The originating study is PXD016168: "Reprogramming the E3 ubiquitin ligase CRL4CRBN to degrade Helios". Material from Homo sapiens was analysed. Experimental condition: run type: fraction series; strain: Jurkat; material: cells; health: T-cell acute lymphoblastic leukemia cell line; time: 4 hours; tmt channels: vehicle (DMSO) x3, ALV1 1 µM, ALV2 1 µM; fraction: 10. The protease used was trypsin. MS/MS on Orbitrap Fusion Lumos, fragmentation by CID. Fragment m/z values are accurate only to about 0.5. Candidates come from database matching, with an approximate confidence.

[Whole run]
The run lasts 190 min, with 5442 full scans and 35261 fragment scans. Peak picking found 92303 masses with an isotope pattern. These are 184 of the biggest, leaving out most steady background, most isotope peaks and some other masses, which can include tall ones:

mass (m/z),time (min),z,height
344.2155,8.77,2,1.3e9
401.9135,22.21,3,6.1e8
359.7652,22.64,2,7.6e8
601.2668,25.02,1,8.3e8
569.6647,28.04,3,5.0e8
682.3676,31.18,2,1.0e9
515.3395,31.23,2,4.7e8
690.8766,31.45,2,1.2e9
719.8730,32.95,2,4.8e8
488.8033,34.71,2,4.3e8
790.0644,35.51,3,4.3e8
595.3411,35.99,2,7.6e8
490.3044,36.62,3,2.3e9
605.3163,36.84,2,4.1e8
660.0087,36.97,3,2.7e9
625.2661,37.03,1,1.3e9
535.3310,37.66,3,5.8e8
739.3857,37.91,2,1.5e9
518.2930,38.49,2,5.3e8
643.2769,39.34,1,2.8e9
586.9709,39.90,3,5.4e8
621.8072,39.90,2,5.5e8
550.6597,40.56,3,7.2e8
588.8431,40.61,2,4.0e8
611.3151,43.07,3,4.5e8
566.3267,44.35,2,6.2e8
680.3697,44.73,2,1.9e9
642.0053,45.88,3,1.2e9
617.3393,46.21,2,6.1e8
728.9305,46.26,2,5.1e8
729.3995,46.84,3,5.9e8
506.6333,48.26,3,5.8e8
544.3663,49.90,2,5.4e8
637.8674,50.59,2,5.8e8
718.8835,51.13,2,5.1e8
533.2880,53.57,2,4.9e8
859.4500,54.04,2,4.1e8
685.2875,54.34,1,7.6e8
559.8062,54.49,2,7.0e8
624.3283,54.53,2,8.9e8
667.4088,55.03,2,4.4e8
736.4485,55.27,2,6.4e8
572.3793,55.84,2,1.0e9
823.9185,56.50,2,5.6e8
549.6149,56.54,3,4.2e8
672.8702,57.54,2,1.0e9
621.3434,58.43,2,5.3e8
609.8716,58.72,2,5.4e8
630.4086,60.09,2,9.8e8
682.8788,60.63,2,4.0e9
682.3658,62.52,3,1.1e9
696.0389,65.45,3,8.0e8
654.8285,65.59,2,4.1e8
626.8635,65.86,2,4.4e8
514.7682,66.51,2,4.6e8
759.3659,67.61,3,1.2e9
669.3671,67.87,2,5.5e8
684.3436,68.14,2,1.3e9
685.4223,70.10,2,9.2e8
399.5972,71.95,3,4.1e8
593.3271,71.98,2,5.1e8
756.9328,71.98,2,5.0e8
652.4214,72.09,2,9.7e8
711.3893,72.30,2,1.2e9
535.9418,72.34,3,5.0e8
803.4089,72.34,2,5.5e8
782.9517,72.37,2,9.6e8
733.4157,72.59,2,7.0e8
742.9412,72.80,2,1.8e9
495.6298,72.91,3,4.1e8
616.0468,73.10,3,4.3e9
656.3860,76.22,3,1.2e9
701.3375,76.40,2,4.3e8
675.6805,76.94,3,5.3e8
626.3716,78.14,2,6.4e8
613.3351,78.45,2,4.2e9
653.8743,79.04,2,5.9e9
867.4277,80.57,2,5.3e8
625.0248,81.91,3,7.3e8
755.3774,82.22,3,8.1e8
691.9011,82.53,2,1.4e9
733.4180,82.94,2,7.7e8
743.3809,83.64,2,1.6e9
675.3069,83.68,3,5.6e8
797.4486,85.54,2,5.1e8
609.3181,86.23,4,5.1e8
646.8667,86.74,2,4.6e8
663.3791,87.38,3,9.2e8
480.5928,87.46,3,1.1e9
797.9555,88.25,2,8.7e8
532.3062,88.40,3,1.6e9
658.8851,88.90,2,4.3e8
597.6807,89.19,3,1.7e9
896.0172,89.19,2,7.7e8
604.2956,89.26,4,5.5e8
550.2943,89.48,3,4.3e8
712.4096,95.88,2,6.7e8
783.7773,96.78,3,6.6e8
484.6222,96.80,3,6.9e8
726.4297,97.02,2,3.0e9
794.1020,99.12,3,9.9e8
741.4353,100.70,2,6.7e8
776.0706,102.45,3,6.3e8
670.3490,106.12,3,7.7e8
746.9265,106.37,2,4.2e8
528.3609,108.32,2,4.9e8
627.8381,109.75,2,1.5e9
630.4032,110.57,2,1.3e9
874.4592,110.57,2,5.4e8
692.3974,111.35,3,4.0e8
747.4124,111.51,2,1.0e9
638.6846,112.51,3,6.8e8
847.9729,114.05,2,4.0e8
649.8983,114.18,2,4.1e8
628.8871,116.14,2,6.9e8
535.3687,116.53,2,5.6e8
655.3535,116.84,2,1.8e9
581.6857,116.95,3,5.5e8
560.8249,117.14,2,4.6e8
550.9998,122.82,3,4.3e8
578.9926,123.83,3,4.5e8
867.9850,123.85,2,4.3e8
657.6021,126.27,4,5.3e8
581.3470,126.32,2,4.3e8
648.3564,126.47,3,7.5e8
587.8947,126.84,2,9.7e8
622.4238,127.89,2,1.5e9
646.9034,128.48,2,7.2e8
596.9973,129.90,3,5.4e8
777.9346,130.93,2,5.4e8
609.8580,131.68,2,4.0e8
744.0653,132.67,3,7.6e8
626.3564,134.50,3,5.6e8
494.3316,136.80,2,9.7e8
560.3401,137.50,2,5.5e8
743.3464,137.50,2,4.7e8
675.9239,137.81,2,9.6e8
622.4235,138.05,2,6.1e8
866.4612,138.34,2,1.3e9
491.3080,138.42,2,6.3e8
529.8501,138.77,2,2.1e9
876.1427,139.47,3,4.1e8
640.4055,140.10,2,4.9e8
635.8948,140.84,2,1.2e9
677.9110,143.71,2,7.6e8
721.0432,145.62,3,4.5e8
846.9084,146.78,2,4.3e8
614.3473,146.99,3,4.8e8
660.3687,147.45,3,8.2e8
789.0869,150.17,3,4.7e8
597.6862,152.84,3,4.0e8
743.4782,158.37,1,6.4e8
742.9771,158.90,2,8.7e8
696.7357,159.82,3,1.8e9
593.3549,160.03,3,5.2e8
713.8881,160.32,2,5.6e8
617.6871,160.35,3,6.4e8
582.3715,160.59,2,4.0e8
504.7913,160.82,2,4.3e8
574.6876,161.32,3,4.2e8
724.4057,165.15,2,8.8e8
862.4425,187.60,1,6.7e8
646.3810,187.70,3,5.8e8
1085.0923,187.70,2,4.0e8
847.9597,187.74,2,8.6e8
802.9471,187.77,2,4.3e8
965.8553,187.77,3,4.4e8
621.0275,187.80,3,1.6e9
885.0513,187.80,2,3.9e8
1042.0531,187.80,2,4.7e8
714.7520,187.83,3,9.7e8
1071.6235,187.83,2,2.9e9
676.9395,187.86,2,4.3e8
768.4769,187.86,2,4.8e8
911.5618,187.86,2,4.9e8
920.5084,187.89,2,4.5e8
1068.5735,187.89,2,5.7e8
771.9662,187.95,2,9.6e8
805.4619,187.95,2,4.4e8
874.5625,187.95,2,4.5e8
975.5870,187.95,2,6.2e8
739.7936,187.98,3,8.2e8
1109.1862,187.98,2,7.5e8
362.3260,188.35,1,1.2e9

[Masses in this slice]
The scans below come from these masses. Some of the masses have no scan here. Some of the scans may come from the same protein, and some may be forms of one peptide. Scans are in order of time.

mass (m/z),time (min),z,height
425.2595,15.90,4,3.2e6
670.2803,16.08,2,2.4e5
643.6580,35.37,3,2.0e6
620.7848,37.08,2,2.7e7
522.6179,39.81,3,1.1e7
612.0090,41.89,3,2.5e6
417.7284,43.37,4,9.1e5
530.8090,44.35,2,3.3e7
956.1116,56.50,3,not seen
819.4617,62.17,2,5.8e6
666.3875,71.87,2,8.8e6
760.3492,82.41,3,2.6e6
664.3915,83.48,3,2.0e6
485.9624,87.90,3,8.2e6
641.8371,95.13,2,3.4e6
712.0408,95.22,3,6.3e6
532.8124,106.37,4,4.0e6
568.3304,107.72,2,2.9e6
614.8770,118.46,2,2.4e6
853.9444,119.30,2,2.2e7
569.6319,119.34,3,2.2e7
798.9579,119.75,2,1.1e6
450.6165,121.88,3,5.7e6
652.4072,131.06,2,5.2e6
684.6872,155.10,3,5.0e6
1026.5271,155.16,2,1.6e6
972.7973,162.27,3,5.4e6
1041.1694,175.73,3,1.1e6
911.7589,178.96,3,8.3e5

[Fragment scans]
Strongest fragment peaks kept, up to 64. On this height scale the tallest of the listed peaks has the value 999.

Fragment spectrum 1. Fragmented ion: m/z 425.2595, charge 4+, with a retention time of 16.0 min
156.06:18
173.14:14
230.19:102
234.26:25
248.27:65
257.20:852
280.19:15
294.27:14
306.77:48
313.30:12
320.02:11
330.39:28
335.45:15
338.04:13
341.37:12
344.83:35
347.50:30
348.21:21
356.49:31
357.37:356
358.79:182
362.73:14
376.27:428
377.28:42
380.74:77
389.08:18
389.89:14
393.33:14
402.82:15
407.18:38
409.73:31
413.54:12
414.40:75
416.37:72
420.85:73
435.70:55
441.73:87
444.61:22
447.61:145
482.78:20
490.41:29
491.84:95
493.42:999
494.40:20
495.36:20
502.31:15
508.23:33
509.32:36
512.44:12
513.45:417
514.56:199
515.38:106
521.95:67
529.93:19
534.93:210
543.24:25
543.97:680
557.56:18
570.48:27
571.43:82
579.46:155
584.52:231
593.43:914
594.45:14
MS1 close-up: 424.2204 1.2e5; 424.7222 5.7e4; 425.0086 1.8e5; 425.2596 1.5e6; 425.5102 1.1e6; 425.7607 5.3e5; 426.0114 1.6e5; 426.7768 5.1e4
Top candidate: (tmt)-K(tmt)EPGDTVHK(tmt)
Match probability: 0.99
Peak labels:
- 376.27: y1 +K(tmt)
- 513.45: y2 +H
- 257.20: y2 2+
- 357.37: y4 2+ +TV
- 491.84: y7 2+ +PGD
- 358.79: b2 2+ +(tmt)-K(tmt)E
- 493.42: b5 2+ +PGD
- 543.97: b6 2+ +T
- 593.43: b7 2+ +V
- 441.73: b8 3+ +H
- 534.93: b6-H2O 2+
- 584.52: b7-H2O 2+
- 377.28: y1 M+1

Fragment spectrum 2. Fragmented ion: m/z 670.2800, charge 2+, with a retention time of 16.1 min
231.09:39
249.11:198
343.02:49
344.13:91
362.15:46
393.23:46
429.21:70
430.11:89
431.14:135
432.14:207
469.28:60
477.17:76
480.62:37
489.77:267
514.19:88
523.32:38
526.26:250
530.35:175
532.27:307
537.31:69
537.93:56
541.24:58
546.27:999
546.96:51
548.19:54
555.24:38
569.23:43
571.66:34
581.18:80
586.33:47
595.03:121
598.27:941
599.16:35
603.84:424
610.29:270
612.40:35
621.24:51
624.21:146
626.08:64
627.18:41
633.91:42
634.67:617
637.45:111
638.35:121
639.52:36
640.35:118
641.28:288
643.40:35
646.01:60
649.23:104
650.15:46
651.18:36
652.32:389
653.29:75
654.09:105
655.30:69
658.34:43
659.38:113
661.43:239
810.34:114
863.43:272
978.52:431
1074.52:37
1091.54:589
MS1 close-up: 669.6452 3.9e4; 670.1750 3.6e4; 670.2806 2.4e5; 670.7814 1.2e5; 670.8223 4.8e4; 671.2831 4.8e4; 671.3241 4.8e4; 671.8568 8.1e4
Top candidate: (tmt)-NGEEGM(ox)DIDD
Match probability: 0.99
Peak labels:
- 249.11: y2 +DD
- 362.15: y3 +I
- 477.17: y4 +D
- 624.21: y5 +M(ox)
- 810.34: y7 +EG
- 530.35: b3 +(tmt)-NGE
- 659.38: b4 +E
- 863.43: b6 +GM(ox)
- 978.52: b7 +D
- 1091.54: b8 +I
- 231.09: y2-H2O
- 641.28: b4-H2O
- 1074.52: b8-NH3
- 344.13: b1 or y3-H2O
- 661.43: prec-H2O 2+

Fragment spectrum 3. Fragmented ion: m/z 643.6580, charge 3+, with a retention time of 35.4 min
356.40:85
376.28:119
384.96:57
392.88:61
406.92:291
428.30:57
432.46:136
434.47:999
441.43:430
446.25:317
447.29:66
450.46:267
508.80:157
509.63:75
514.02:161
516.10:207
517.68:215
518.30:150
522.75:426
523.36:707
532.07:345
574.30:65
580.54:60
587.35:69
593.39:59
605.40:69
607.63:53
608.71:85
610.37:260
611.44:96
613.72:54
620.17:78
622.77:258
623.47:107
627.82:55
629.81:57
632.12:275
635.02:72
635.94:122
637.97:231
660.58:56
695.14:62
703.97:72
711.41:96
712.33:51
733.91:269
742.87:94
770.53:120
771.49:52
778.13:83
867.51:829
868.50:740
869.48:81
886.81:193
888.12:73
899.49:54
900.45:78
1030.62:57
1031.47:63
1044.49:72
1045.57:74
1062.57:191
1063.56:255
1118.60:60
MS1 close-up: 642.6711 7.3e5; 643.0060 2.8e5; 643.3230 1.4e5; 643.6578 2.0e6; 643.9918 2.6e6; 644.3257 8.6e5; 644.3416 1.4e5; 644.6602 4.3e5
Top candidate: (tmt)-TDQHTSYPC(cam)SFK(tmt)
Match probability: 0.99
Peak labels:
- 376.28: y1 +K(tmt)
- 523.36: y2 +F
- 610.37: y3 +S
- 770.53: y4 +C(cam)
- 867.51: y5 +P
- 434.47: y5 2+
- 1030.62: y6 +Y
- 516.10: y6 2+
- 446.25: b2 +(tmt)-TD
- 574.30: b3 +Q
- 711.41: b4 +H
- 356.40: b4 2+
- 406.92: b5 2+ +T
- 899.49: b6 +S
- 450.46: b6 2+
- 1062.57: b7 +Y
- 532.07: b7 2+
- 580.54: b8 2+ +P
- 703.97: b10 2+ +C(cam)S
- 593.39: y3-NH3
- 428.30: b2-H2O
- 441.43: b6-H2O 2+
- 1044.49: b7-H2O
- 522.75: b7-H2O 2+
- 637.97: prec-H2O 3+
- 447.29: b2 M+1
- 611.44: y3 M+1
- 712.33: b4 M+1
- 771.49: y4 M+1

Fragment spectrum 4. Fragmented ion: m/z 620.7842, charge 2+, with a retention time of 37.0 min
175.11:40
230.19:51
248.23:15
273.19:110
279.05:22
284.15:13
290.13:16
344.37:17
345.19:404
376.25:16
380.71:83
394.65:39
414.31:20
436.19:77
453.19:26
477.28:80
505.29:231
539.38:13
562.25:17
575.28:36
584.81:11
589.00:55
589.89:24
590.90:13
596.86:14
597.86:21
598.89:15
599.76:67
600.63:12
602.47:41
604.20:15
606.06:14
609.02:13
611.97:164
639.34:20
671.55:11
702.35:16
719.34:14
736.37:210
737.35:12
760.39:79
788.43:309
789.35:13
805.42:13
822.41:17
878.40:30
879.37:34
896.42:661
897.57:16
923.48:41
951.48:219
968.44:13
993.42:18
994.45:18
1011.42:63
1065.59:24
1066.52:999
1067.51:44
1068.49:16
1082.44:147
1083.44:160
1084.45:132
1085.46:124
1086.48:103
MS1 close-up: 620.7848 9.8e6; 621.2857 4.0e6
Top candidate: (tmt)-DC(cam)PWYDR
Match probability: 0.99
Peak labels:
- 175.11: y1 +R
- 453.19: y3 +YD
- 639.34: y4 +W
- 736.37: y5 +P
- 896.42: y6 +C(cam)
- 345.19: b1 +(tmt)-D
- 505.29: b2 +C(cam)
- 602.47: b3 +P
- 788.43: b4 +W
- 951.48: b5 +Y
- 1066.52: b6 +D
- 273.19: y2-NH3
- 436.19: y3-NH3
- 878.40: y6-H2O
- 879.37: y6-NH3
- 477.28: a2
- 760.39: a4
- 923.48: a5
- 611.97: prec-H2O 2+
- 737.35: y5 M+1
- 789.35: b4 M+1
- 897.57: y6 M+1
- 1067.51: b6 M+1

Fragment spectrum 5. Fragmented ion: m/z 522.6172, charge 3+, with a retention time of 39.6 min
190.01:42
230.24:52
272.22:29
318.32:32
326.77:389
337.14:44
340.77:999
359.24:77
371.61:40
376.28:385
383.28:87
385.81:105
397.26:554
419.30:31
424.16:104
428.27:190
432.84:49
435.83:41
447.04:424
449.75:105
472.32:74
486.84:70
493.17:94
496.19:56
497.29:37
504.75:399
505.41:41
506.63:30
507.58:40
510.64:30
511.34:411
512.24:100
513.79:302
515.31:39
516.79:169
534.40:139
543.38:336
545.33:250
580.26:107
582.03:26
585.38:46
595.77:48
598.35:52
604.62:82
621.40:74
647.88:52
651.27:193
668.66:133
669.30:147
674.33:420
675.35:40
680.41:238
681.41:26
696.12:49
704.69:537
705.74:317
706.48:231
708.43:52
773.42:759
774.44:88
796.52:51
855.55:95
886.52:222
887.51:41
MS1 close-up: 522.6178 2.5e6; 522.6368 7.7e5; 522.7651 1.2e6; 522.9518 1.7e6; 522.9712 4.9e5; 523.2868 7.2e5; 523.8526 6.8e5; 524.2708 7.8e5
Top candidate: (tmt)-QNAHIVEWSPR
Match probability: 0.99
Peak labels:
- 272.22: y2 +PR
- 359.24: y3 +S
- 545.33: y4 +W
- 674.33: y5 +E
- 773.42: y6 +V
- 886.52: y7 +I
- 472.32: b2 +(tmt)-QN
- 543.38: b3 +A
- 680.41: b4 +H
- 340.77: b4 2+
- 397.26: b5 2+ +I
- 447.04: b6 2+ +V
- 511.34: b7 2+ +E
- 647.88: b9 2+ +WS
- 515.31: a3
- 604.62: b8 2+ or y10 2+
- 516.79: prec-H2O 3+
- 675.35: y5 M+1
- 681.41: b4 M+1
- 774.44: y6 M+1
- 887.51: y7 M+1

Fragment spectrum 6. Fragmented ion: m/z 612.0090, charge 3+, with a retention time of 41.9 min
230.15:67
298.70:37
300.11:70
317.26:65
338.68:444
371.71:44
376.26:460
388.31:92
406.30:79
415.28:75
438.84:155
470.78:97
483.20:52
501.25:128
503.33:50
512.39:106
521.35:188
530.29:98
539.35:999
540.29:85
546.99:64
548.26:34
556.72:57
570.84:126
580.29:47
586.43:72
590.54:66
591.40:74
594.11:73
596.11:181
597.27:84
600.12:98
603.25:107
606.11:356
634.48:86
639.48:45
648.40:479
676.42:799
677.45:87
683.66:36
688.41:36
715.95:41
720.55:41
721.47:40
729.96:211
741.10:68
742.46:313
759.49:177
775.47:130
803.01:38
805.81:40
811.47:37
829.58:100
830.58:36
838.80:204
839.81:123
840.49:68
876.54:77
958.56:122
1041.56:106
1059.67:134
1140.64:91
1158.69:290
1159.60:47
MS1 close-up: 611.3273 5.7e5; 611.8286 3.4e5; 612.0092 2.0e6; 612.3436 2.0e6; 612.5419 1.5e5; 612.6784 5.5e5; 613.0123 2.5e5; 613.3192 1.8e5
Top candidate: (tmt)-SPSLQSETVHYK(tmt)
Match probability: 0.99
Peak labels:
- 376.26: y1 +K(tmt)
- 539.35: y2 +Y
- 676.42: y3 +H
- 338.68: y3 2+
- 775.47: y4 +V
- 388.31: y4 2+
- 876.54: y5 +T
- 438.84: y5 2+
- 503.33: y6 2+ +E
- 546.99: y7 2+ +S
- 759.49: y11 2+
- 317.26: b1 +(tmt)-S
- 501.25: b3 +PS
- 742.46: b5 +LQ
- 829.58: b6 +S
- 415.28: b6 2+
- 958.56: b7 +E
- 1059.67: b8 +T
- 530.29: b8 2+
- 1158.69: b9 +V
- 648.40: b10 2+ +H
- 729.96: b11 2+ +Y
- 811.47: b6-H2O
- 406.30: b6-H2O 2+
- 470.78: b7-H2O 2+
- 1041.56: b8-H2O
- 1140.64: b9-H2O
- 570.84: b9-H2O 2+
- 639.48: b10-H2O 2+
- 586.43: a4
- 521.35: y2-H2O or b8-H2O 2+
- 606.11: prec-H2O 3+
- 540.29: y2 M+1
- 677.45: y3 M+1
- 830.58: b6 M+1
- 1159.60: b9 M+1

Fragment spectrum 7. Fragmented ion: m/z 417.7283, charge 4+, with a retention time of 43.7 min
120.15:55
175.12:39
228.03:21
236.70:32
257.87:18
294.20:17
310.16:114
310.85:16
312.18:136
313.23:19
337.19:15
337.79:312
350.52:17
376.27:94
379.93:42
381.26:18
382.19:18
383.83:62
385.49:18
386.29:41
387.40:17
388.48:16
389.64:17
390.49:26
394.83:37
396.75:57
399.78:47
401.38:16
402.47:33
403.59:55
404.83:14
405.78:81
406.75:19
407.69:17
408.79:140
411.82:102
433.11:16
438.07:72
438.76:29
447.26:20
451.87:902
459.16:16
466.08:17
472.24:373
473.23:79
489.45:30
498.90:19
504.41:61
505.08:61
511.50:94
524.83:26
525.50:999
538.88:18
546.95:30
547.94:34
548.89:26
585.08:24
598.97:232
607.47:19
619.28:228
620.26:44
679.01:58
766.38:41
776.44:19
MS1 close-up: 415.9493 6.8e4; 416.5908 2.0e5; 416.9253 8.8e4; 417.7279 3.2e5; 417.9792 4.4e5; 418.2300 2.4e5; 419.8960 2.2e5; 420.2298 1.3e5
Top candidate: (tmt)-SK(tmt)PMFFC(cam)HR
Match probability: 0.99
Peak labels:
- 175.12: y1 +R
- 312.18: y2 +H
- 472.24: y3 +C(cam)
- 236.70: y3 2+
- 619.28: y4 +F
- 310.16: y4 2+
- 766.38: y5 +F
- 383.83: y5 2+
- 337.79: b2 2+ +(tmt)-SK(tmt)
- 386.29: b3 2+ +P
- 451.87: b4 2+ +M
- 525.50: b5 2+ +F
- 598.97: b6 2+ +F
- 679.01: b7 2+ +C(cam)
- 120.15: Imm-F
- 473.23: y3 M+1
- 620.26: y4 M+1

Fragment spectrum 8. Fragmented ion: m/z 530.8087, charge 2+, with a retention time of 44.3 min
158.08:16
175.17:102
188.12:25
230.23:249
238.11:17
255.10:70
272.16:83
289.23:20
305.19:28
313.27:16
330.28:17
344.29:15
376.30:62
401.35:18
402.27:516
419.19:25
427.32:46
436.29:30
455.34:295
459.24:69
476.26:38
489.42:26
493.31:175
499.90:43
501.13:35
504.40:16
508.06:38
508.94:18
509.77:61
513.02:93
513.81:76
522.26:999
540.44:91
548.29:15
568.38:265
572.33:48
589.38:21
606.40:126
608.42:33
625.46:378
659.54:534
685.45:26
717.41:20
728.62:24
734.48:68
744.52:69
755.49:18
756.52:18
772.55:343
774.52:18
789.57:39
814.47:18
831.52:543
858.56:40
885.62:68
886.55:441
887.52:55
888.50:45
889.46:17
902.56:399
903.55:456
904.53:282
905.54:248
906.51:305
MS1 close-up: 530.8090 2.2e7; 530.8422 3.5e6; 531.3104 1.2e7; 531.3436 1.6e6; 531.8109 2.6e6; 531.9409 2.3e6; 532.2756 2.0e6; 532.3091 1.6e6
Top candidate: (tmt)-PQLGFNR
Match probability: 0.90
Peak labels:
- 175.17: y1 +R
- 289.23: y2 +N
- 436.29: y3 +F
- 493.31: y4 +G
- 606.40: y5 +L
- 734.48: y6 +Q
- 455.34: b2 +(tmt)-PQ
- 568.38: b3 +L
- 625.46: b4 +G
- 772.55: b5 +F
- 886.55: b6 +N
- 272.16: y2-NH3
- 419.19: y3-NH3
- 476.26: y4-NH3
- 589.38: y5-NH3
- 608.42: b4-NH3
- 427.32: a2
- 540.44: a3
- 744.52: a5
- 858.56: a6
- 522.26: prec-H2O 2+
- 887.52: b6 M+1

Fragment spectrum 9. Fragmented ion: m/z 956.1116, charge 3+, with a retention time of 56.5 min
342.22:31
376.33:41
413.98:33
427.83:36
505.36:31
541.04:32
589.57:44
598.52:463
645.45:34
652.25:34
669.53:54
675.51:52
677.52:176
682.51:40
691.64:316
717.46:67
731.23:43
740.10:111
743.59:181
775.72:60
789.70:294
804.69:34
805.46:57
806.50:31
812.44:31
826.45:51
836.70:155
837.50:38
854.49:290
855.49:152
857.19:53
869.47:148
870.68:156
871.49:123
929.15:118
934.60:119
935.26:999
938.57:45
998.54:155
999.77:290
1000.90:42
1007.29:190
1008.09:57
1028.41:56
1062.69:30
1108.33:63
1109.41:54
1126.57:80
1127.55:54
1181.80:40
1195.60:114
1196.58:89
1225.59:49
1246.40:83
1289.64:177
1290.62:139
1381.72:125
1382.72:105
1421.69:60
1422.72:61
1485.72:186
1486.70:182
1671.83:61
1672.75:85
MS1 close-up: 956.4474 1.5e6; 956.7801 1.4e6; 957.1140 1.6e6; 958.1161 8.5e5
Top candidate: (tmt)-TQSGNHPEDWPVYQEGC(cam)M(ox)EK(tmt)
Match probability: 0.99
Peak labels:
- 376.33: y1 +K(tmt)
- 505.36: y2 +E
- 812.44: y4 +C(cam)M(ox)
- 869.47: y5 +G
- 998.54: y6 +E
- 1126.57: y7 +Q
- 1289.64: y8 +Y
- 645.45: y8 2+
- 1485.72: y10 +PV
- 743.59: y10 2+
- 1671.83: y11 +W
- 836.70: y11 2+
- 1007.29: y14 2+ +PED
- 717.46: b5
- 854.49: b6 +H
- 427.83: b6 2+
- 541.04: b8 2+ +PE
- 1195.60: b9 +D
- 598.52: b9 2+
- 1381.72: b10 +W
- 691.64: b10 2+
- 740.10: b11 2+ +P
- 789.70: b12 2+ +V
- 935.26: b14 2+ +YQ
- 999.77: b15 2+ +E
- 1108.33: b17 2+ +GC(cam)
- 1181.80: b18 2+ +M(ox)
- 1246.40: b19 2+ +E
- 934.60: b7-NH3
- 682.51: b10-H2O 2+
- 826.45: a6
- 855.49: b6 M+1
- 1127.55: y7 M+1
- 1196.58: b9 M+1
- 1290.62: y8 M+1
- 1382.72: b10 M+1
- 1486.70: y10 M+1

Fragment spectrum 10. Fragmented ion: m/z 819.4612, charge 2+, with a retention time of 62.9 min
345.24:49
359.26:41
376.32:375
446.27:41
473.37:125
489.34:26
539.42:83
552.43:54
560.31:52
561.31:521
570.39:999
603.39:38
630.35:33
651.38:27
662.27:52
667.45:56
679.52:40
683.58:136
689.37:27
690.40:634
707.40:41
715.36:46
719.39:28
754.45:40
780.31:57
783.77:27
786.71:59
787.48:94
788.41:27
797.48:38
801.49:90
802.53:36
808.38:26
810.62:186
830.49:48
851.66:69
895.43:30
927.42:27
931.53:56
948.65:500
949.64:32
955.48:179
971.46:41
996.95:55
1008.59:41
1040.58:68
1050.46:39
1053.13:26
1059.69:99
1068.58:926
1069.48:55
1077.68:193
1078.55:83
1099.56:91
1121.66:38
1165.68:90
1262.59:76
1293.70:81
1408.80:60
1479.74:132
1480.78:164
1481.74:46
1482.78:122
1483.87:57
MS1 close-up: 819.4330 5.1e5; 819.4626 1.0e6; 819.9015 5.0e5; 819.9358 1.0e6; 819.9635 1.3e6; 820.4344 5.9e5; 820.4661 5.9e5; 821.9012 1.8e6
Top candidate: (tmt)-SEDEPPALPPK(tmt)
Match probability: 0.99
Peak labels:
- 376.32: y1 +K(tmt)
- 473.37: y2 +P
- 570.39: y3 +P
- 683.58: y4 +L
- 754.45: y5 +A
- 851.66: y6 +P
- 948.65: y7 +P
- 1077.68: y8 +E
- 539.42: y8 2+
- 446.27: b2 +(tmt)-SE
- 561.31: b3 +D
- 690.40: b4 +E
- 787.48: b5 +P
- 955.48: b7 +PA
- 1068.58: b8 +L
- 1165.68: b9 +P
- 1262.59: b10 +P
- 359.26: y1-NH3
- 552.43: y3-H2O
- 931.53: y7-NH3
- 1059.69: y8-H2O
- 662.27: a4
- 1040.58: a8
- 810.62: prec-H2O 2+
- 788.41: b5 M+1
- 949.64: y7 M+1
- 1069.48: b8 M+1
- 1078.55: y8 M+1

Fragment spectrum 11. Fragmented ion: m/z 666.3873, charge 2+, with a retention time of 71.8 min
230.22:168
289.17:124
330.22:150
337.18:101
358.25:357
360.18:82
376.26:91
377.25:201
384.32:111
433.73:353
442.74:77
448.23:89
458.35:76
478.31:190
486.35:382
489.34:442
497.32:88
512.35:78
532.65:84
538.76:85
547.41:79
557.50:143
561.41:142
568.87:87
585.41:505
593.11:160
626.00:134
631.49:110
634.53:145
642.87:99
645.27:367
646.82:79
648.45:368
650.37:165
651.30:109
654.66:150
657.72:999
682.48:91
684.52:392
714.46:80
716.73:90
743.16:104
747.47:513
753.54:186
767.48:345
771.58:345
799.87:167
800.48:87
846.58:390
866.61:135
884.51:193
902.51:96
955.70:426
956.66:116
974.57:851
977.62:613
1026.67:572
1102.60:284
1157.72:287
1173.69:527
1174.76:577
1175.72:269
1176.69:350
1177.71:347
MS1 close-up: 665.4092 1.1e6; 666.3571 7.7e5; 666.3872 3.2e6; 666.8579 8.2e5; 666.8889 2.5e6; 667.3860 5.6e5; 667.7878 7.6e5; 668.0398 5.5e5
Top candidate: (tmt)-QQVVSLAAMR
Match probability: 0.99
Peak labels:
- 377.25: y3 +AMR
- 448.23: y4 +A
- 561.41: y5 +L
- 648.45: y6 +S
- 747.47: y7 +V
- 846.58: y8 +V
- 974.57: y9 +Q
- 358.25: b1 +(tmt)-Q
- 486.35: b2 +Q
- 585.41: b3 +V
- 684.52: b4 +V
- 771.58: b5 +S
- 884.51: b6 +L
- 955.70: b7 +A
- 1026.67: b8 +A
- 1157.72: b9 +M
- 289.17: y2-NH3
- 360.18: y3-NH3
- 753.54: b5-H2O
- 866.61: b6-H2O
- 330.22: a1
- 458.35: a2
- 557.50: a3
- 657.72: prec-H2O 2+
- 956.66: b7 M+1

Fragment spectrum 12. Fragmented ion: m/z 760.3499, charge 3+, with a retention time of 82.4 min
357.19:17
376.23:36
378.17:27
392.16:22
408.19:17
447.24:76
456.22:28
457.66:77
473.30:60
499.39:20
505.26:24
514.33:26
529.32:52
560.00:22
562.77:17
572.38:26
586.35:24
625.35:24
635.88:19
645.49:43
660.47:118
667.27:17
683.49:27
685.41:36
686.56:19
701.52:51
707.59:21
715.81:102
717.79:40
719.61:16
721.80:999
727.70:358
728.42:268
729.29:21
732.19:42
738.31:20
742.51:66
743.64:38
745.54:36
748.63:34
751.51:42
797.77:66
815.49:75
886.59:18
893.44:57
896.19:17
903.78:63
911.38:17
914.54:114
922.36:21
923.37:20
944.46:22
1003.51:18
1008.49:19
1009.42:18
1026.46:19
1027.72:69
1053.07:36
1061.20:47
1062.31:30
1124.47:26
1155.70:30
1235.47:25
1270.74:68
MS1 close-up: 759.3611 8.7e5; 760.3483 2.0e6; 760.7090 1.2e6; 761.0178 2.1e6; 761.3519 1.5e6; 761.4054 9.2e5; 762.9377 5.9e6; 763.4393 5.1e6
Top candidate: (tmt)-AASIENVLQDSS(ph)PEHC(cam)GR
Match probability: 0.90
Next best: (tmt)-AASIENVLQDS(ph)SPEHC(cam)GR, 0.05
The site of the modification is ambiguous.
Peak labels, assuming the first:
- 392.16: y3 +C(cam)GR
- 529.32: y4 +H
- 922.36: y7 +S(ph)PE
- 505.26: y8 2+ +S
- 1124.47: y9 +D
- 660.47: y17 3+
- 572.38: b4
- 701.52: b5 +E
- 815.49: b6 +N
- 914.54: b7 +V
- 1027.72: b8 +L
- 1155.70: b9 +Q
- 1270.74: b10 +D
- 944.46: b15 2+
- 1053.07: b17 2+ +C(cam)G
- 1026.46: y9-H3PO4
- 1235.47: y10-NH3
- 727.70: prec-H3PO4 3+

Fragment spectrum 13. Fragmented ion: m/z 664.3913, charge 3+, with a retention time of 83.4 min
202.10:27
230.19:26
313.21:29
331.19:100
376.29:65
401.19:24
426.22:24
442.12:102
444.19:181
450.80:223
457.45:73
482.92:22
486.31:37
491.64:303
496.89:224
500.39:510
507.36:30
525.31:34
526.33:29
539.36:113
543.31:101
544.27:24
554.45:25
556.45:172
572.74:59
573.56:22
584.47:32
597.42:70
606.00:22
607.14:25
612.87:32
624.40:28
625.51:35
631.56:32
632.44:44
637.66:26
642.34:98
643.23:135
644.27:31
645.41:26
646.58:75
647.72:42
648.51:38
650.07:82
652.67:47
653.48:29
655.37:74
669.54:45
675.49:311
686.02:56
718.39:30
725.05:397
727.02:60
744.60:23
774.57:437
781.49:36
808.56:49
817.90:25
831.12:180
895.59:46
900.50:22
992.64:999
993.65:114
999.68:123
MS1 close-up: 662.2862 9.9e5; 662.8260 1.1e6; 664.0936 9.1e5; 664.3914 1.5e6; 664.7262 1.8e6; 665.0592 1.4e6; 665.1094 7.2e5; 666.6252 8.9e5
Top candidate: NSEIVVK(tmt)PNLEYK(tmt)
Match probability: 0.99
Peak labels:
- 376.29: y1 +K(tmt)
- 539.36: y2 +Y
- 781.49: y4 +LE
- 992.64: y6 +PN
- 496.89: y6 2+
- 675.49: y7 2+ +K(tmt)
- 450.80: y7 3+
- 725.05: y8 2+ +V
- 774.57: y9 2+ +V
- 831.12: y10 2+ +I
- 202.10: b2 +NS
- 331.19: b3 +E
- 444.19: b4 +I
- 543.31: b5 +V
- 642.34: b6 +V
- 999.68: b7 +K(tmt)
- 500.39: b7 2+
- 606.00: b9 2+ +PN
- 727.02: b11 2+ +LE
- 808.56: b12 2+ +Y
- 426.22: b4-H2O
- 525.31: b5-H2O
- 624.40: b6-H2O
- 544.27: b5 M+1
- 993.65: y6 M+1

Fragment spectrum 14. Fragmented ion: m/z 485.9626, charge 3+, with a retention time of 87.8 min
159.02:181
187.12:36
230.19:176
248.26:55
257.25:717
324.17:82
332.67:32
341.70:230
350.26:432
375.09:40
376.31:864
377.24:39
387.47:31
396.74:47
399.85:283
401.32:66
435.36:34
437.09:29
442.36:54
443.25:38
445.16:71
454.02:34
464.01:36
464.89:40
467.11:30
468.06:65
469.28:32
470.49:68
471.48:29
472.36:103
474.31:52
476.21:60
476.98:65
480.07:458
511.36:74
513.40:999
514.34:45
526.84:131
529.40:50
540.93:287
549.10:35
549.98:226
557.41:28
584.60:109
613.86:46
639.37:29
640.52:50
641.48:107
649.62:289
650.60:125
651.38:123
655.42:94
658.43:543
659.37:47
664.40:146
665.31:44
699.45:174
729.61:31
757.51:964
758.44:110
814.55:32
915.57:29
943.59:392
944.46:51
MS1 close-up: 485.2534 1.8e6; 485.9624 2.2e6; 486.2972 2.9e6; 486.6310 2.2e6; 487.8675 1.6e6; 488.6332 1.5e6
Top candidate: (tmt)-LVSEVWHK(tmt)
Match probability: 0.99
Peak labels:
- 376.31: y1 +K(tmt)
- 513.40: y2 +H
- 257.25: y2 2+
- 699.45: y3 +W
- 350.26: y3 2+
- 399.85: y4 2+ +V
- 557.41: y7 2+ +VSE
- 442.36: b2 +(tmt)-LV
- 529.40: b3 +S
- 658.43: b4 +E
- 757.51: b5 +V
- 943.59: b6 +W
- 472.36: b6 2+
- 540.93: b7 2+ +H
- 511.36: b3-H2O
- 480.07: prec-H2O 3+
- 159.02: Imm-W
- 377.24: y1 M+1
- 514.34: y2 M+1
- 659.37: b4 M+1
- 758.44: b5 M+1
- 944.46: b6 M+1

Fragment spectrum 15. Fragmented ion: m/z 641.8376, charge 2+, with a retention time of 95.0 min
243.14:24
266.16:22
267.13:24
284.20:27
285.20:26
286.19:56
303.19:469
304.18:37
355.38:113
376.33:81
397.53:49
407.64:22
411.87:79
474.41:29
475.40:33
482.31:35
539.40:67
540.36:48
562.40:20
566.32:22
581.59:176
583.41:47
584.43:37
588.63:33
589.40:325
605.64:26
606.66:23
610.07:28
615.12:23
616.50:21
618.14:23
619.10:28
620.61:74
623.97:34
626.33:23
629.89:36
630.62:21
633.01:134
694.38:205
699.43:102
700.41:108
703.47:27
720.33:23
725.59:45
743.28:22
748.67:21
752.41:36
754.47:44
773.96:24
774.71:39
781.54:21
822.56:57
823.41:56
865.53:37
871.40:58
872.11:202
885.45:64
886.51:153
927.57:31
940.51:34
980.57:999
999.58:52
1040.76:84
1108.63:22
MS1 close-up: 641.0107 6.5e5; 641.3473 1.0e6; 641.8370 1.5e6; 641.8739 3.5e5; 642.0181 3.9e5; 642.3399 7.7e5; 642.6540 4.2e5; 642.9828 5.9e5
Top candidate: (tmt)-LMDYIDQR
Match probability: 0.99
Peak labels:
- 303.19: y2 +QR
- 694.38: y5 +YID
- 940.51: y7 +MD
- 474.41: b2 +(tmt)-LM
- 589.40: b3 +D
- 752.41: b4 +Y
- 865.53: b5 +I
- 980.57: b6 +D
- 1108.63: b7 +Q
- 286.19: y2-NH3
- 633.01: prec-H2O 2+

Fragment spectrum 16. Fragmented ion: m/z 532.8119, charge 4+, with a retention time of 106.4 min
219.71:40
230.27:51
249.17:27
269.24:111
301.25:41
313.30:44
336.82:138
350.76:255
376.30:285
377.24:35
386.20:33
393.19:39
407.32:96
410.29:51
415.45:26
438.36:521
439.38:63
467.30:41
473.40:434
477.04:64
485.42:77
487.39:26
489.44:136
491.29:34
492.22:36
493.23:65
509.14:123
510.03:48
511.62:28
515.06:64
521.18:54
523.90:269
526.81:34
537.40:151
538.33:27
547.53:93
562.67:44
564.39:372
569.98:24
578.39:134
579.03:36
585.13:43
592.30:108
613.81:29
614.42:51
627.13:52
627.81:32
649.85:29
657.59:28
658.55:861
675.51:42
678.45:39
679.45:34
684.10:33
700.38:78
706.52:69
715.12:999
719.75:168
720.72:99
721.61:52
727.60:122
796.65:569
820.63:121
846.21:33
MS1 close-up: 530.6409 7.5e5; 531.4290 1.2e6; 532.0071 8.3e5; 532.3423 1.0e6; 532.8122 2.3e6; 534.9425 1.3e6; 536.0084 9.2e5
Top candidate: (tmt)-AHVYLC(cam)NRPLWLK(tmt)
Match probability: 0.99
Peak labels:
- 376.30: y1 +K(tmt)
- 489.44: y2 +L
- 675.51: y3 +W
- 578.39: y7 2+
- 658.55: y8 2+ +C(cam)
- 715.12: y9 2+ +L
- 796.65: y10 2+ +Y
- 846.21: y11 2+ +V
- 564.39: y11 3+
- 301.25: b1 +(tmt)-A
- 438.36: b2 +H
- 537.40: b3 +V
- 269.24: b3 2+
- 700.38: b4 +Y
- 350.76: b4 2+
- 407.32: b5 2+ +L
- 487.39: b6 2+ +C(cam)
- 727.60: b10 2+
- 820.63: b11 2+ +W
- 547.53: b11 3+
- 410.29: a2
- 377.24: y1 M+1
- 439.38: b2 M+1
- 538.33: b3 M+1

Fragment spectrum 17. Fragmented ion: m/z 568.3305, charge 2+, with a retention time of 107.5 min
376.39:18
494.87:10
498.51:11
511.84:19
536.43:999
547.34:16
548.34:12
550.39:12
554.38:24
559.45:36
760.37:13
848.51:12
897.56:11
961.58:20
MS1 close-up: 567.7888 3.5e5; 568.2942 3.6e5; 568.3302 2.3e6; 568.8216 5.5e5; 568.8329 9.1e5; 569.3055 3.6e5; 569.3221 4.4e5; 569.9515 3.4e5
Top candidate: (tmt)-LMM(ox)NLLR
Match probability: 0.50
Next best: (tmt)-LM(ox)MNLLR, 0.35
The site of the modification is ambiguous.
Peak labels, assuming the first:
- 848.51: b5
- 961.58: b6 +L
- 559.45: prec-H2O 2+

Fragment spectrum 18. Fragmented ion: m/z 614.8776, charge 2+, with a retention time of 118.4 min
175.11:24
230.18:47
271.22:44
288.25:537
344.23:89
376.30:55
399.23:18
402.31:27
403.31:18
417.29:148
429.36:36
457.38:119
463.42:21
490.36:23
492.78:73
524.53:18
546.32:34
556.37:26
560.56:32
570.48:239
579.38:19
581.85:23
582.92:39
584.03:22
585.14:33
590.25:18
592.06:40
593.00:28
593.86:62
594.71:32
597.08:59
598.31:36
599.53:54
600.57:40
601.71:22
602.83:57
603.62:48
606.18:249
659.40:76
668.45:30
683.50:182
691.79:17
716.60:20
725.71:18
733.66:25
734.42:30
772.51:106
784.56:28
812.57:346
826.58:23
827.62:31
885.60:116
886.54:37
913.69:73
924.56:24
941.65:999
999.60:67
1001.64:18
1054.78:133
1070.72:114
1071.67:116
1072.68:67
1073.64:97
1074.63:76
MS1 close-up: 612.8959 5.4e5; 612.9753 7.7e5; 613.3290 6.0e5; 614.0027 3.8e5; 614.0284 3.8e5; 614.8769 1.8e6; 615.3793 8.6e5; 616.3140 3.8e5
Top candidate: (tmt)-NLLLEEIR
Match probability: 0.99
Peak labels:
- 175.11: y1 +R
- 288.25: y2 +I
- 417.29: y3 +E
- 546.32: y4 +E
- 659.40: y5 +L
- 772.51: y6 +L
- 885.60: y7 +L
- 344.23: b1 +(tmt)-N
- 457.38: b2 +L
- 570.48: b3 +L
- 683.50: b4 +L
- 812.57: b5 +E
- 941.65: b6 +E
- 1054.78: b7 +I
- 271.22: y2-NH3
- 924.56: b6-NH3
- 429.36: a2
- 784.56: a5
- 606.18: prec-H2O 2+
- 886.54: y7 M+1

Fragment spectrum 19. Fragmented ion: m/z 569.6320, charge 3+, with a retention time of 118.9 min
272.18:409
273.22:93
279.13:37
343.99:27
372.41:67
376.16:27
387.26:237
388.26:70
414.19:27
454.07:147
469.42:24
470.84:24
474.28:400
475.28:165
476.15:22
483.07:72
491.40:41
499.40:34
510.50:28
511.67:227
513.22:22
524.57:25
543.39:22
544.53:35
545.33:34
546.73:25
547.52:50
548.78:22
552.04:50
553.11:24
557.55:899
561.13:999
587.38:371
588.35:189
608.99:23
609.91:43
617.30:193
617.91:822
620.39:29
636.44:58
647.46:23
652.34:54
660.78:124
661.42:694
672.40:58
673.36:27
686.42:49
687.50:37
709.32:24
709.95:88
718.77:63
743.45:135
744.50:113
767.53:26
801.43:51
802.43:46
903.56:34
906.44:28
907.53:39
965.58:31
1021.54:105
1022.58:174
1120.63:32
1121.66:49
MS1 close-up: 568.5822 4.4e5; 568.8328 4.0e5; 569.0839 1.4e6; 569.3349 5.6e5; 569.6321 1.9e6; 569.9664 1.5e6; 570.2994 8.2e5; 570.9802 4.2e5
Top candidate: (tmt)-EIAEAYDVLSDPR
Match probability: 0.99
Peak labels:
- 272.18: y2 +PR
- 387.26: y3 +D
- 474.28: y4 +S
- 587.38: y5 +L
- 686.42: y6 +V
- 801.43: y7 +D
- 543.39: b3 +(tmt)-EIA
- 672.40: b4 +E
- 743.45: b5 +A
- 906.44: b6 +Y
- 454.07: b6 2+
- 1021.54: b7 +D
- 511.67: b7 2+
- 1120.63: b8 +V
- 561.13: b8 2+
- 617.30: b9 2+ +L
- 660.78: b10 2+ +S
- 388.26: y3 M+1
- 475.28: y4 M+1
- 588.35: y5 M+1
- 673.36: b4 M+1

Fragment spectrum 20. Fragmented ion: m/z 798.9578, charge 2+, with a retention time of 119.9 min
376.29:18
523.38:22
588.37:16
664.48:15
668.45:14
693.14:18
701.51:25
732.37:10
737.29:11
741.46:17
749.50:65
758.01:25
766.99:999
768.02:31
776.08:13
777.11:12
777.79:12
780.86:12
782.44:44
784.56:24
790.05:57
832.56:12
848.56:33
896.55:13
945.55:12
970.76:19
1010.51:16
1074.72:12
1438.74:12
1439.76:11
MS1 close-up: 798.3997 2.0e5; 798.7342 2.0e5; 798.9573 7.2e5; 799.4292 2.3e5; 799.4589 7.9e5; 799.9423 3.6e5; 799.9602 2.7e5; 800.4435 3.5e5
Top candidate: (tmt)-GTLSLM(ox)PEFK(tmt)
Match probability: 0.90
Peak labels:
- 376.29: y1 +K(tmt)
- 523.38: y2 +F
- 749.50: y4 +PE
- 588.37: b4
- 701.51: b5 +L
- 848.56: b6 +M(ox)
- 945.55: b7 +P
- 790.05: prec-H2O 2+

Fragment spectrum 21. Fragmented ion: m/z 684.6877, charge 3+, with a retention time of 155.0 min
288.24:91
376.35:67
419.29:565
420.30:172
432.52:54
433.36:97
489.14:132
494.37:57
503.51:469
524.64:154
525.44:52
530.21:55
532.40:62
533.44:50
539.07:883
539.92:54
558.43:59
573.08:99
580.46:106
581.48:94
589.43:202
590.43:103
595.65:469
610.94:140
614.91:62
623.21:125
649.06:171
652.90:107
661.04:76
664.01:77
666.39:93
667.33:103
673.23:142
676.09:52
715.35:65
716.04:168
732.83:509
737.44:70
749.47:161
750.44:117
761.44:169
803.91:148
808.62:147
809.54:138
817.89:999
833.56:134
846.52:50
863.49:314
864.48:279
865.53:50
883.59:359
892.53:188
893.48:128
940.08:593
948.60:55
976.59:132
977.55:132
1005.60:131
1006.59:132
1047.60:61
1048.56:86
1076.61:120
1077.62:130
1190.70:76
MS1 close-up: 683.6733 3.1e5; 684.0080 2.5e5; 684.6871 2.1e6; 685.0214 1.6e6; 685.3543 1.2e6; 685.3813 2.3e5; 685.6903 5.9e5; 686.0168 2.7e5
Top candidate: (tmt)-GYESPEIALNC(cam)GIMLR
Match probability: 0.99
Peak labels:
- 288.24: y2 +LR
- 419.29: y3 +M
- 532.40: y4 +I
- 589.43: y5 +G
- 749.47: y6 +C(cam)
- 863.49: y7 +N
- 432.52: y7 2+
- 976.59: y8 +L
- 489.14: y8 2+
- 1047.60: y9 +A
- 524.64: y9 2+
- 737.44: y13 2+
- 883.59: y15 2+ +YE
- 666.39: b4
- 892.53: b6 +PE
- 1005.60: b7 +I
- 503.51: b7 2+
- 1076.61: b8 +A
- 539.07: b8 2+
- 595.65: b9 2+ +L
- 732.83: b11 2+ +NC(cam)
- 817.89: b13 2+ +GI
- 846.52: y7-NH3
- 808.62: b13-H2O 2+
- 420.30: y3 M+1
- 590.43: y5 M+1
- 893.48: b6 M+1

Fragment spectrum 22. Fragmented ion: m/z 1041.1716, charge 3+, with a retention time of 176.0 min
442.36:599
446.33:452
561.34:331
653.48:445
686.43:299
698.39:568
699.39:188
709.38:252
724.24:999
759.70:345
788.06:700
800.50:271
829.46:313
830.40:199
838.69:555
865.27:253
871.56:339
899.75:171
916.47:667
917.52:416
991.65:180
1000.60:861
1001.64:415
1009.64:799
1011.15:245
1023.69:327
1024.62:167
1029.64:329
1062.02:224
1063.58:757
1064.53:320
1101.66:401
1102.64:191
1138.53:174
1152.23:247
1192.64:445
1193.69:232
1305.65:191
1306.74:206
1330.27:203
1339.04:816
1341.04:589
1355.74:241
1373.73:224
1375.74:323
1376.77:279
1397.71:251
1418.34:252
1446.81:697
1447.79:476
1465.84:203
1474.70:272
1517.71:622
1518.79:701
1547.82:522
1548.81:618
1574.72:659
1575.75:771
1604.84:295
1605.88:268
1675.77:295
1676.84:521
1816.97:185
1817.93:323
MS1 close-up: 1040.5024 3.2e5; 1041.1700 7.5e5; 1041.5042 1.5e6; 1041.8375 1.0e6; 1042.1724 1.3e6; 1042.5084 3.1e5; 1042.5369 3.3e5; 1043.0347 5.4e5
Top candidate: (tmt)-VLPFNAETC(cam)NATGPDLEFSMHDGTIR
Match probability: 0.99
Peak labels:
- 446.33: y4
- 561.34: y5 +D
- 698.39: y6 +H
- 829.46: y7 +M
- 916.47: y8 +S
- 1063.58: y9 +F
- 1192.64: y10 +E
- 1305.65: y11 +L
- 653.48: y11 2+
- 1517.71: y13 +PD
- 759.70: y13 2+
- 1574.72: y14 +G
- 788.06: y14 2+
- 1675.77: y15 +T
- 838.69: y15 2+
- 1011.15: y18 2+ +C(cam)NA
- 1341.04: y24 2+
- 442.36: b2 +(tmt)-VL
- 686.43: b4 +PF
- 800.50: b5 +N
- 871.56: b6 +A
- 1000.60: b7 +E
- 1101.66: b8 +T
- 1375.74: b10 +C(cam)N
- 1446.81: b11 +A
- 1547.82: b12 +T
- 1604.84: b13 +G
- 1816.97: b15 +PD
- 1339.04: b22 2+
- 699.39: y6 M+1
- 830.40: y7 M+1
- 917.52: y8 M+1
- 1001.64: b7 M+1
- 1064.53: y9 M+1
- 1102.64: b8 M+1
- 1193.69: y10 M+1
- 1376.77: b10 M+1
- 1447.79: b11 M+1
- 1518.79: y13 M+1
- 1548.81: b12 M+1
- 1575.75: y14 M+1
- 1605.88: b13 M+1

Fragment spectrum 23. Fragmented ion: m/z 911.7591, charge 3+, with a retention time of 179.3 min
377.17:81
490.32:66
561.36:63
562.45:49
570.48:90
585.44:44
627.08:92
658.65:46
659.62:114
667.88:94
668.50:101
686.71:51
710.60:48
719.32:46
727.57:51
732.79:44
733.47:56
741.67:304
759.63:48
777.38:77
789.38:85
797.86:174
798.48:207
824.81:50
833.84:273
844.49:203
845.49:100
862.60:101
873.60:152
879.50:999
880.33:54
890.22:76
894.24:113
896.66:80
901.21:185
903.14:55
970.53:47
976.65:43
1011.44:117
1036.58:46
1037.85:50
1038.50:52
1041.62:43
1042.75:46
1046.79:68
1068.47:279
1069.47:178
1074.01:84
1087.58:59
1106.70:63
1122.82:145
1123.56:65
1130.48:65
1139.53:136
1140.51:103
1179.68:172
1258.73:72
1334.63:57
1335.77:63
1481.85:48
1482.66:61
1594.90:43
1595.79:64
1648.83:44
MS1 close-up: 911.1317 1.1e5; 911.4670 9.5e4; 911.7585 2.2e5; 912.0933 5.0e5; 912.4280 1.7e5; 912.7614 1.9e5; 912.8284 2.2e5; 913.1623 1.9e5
Top candidate: (tmt)-ILEYNNENDFLAGS(ph)PDAAIDSR
Match probability: 0.98
Peak labels:
- 377.17: y3 +DSR
- 490.32: y4 +I
- 561.36: y5 +A
- 844.49: y8 +PDA
- 1011.44: y9 +S(ph)
- 1068.47: y10 +G
- 570.48: y11 2+ +A
- 627.08: y12 2+ +L
- 585.44: b3 +(tmt)-ILE
- 862.60: b5 +YN
- 976.65: b6 +N
- 1334.63: b9 +END
- 667.88: b9 2+
- 1481.85: b10 +F
- 741.67: b10 2+
- 1594.90: b11 +L
- 797.86: b11 2+
- 833.84: b12 2+ +A
- 1122.82: b18 2+
- 970.53: y10-H3PO4
- 1041.62: y11-H3PO4
- 1648.83: b12-NH3
- 896.66: b14-H3PO4 2+
- 1074.01: b18-H3PO4 2+
- 1139.53: y11 or y20 2+
- 1069.47: y10 M+1

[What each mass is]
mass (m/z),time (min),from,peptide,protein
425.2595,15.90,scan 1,(tmt)-K(tmt)EPGDTVHK(tmt),PAK1IP1
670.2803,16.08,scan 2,(tmt)-NGEEGM(ox)DIDD,DNAJB1
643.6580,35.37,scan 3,(tmt)-TDQHTSYPC(cam)SFK(tmt),ZFAND1
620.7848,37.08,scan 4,(tmt)-DC(cam)PWYDR,CPSF4
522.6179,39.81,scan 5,(tmt)-QNAHIVEWSPR,PAK1IP1
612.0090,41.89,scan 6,(tmt)-SPSLQSETVHYK(tmt),MGRN1
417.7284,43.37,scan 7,(tmt)-SK(tmt)PMFFC(cam)HR,ZFAND1
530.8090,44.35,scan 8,(tmt)-PQLGFNR,-
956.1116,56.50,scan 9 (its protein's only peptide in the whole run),(tmt)-TQSGNHPEDWPVYQEGC(cam)M(ox)EK(tmt),CD82 (rests on one peptide)
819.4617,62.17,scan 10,(tmt)-SEDEPPALPPK(tmt),EPS15
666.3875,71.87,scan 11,(tmt)-QQVVSLAAMR,USP20
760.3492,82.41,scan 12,(tmt)-AASIENVLQDSS(ph)PEHC(cam)GR (site uncertain),MGRN1
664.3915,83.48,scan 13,NSEIVVK(tmt)PNLEYK(tmt),PUS7L
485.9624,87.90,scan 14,(tmt)-LVSEVWHK(tmt),USP20
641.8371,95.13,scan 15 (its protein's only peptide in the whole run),(tmt)-LMDYIDQR,PAAT (rests on one peptide)
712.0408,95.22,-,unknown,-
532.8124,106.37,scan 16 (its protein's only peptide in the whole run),(tmt)-AHVYLC(cam)NRPLWLK(tmt),EOMES (rests on one peptide)
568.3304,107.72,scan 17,(tmt)-LMM(ox)NLLR (site uncertain),CAB39 (or a close relative)
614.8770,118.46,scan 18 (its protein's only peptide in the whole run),(tmt)-NLLLEEIR,ATAD5 (rests on one peptide)
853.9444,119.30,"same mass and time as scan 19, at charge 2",(tmt)-EIAEAYDVLSDPR,DNAJB1
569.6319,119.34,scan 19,(tmt)-EIAEAYDVLSDPR,DNAJB1
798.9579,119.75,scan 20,(tmt)-GTLSLM(ox)PEFK(tmt),PUS7L
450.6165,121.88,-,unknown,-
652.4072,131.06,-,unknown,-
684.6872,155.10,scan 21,(tmt)-GYESPEIALNC(cam)GIMLR,CAB39
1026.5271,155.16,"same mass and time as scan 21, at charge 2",(tmt)-GYESPEIALNC(cam)GIMLR,CAB39
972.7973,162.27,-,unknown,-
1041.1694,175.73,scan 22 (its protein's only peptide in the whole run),(tmt)-VLPFNAETC(cam)NATGPDLEFSMHDGTIR,WDR47 (rests on one peptide)
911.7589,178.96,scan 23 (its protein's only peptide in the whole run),(tmt)-ILEYNNENDFLAGS(ph)PDAAIDSR,MEX3A (rests on one peptide)

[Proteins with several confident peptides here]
- Scans 1 and 5: 2 peptides of p21-activated protein kinase-interacting protein 1 (PAK1IP1, Q9NWT1). These scans cover residues 165-175 and 332-340 of its 392 residues.
- Scans 2 and 19: 2 peptides of DnaJ homolog subfamily B member 1 (DNAJB1, P25685). These scans cover residues 47-59 and 120-129 of its 340 residues.
- Scans 3 and 7: 2 peptides of AN1-type zinc finger protein 1 (ZFAND1, Q8TCF1). These scans cover residues 56-67 and 178-186 of its 268 residues.
- Scans 6 and 12: 2 peptides of E3 ubiquitin-protein ligase MGRN1 (MGRN1, O60291). These scans cover residues 153-164 and 513-530 of its 552 residues.
- Scans 11 and 14: 2 peptides of Ubiquitin carboxyl-terminal hydrolase 20 (USP20, Q9Y2K6). These scans cover residues 195-202 and 694-703 of its 914 residues.
- Scans 13 and 20: 2 peptides of Pseudouridylate synthase PUS7L (PUS7L, Q9H0K6). These scans cover residues 192-204 and 486-495 of its 701 residues.
- Scans 17 and 21: 2 peptides of Calcium-binding protein 39 (CAB39, Q9Y376). These scans cover residues 133-148 and 258-264 of its 341 residues. 1 of the peptides could also come from a close relative.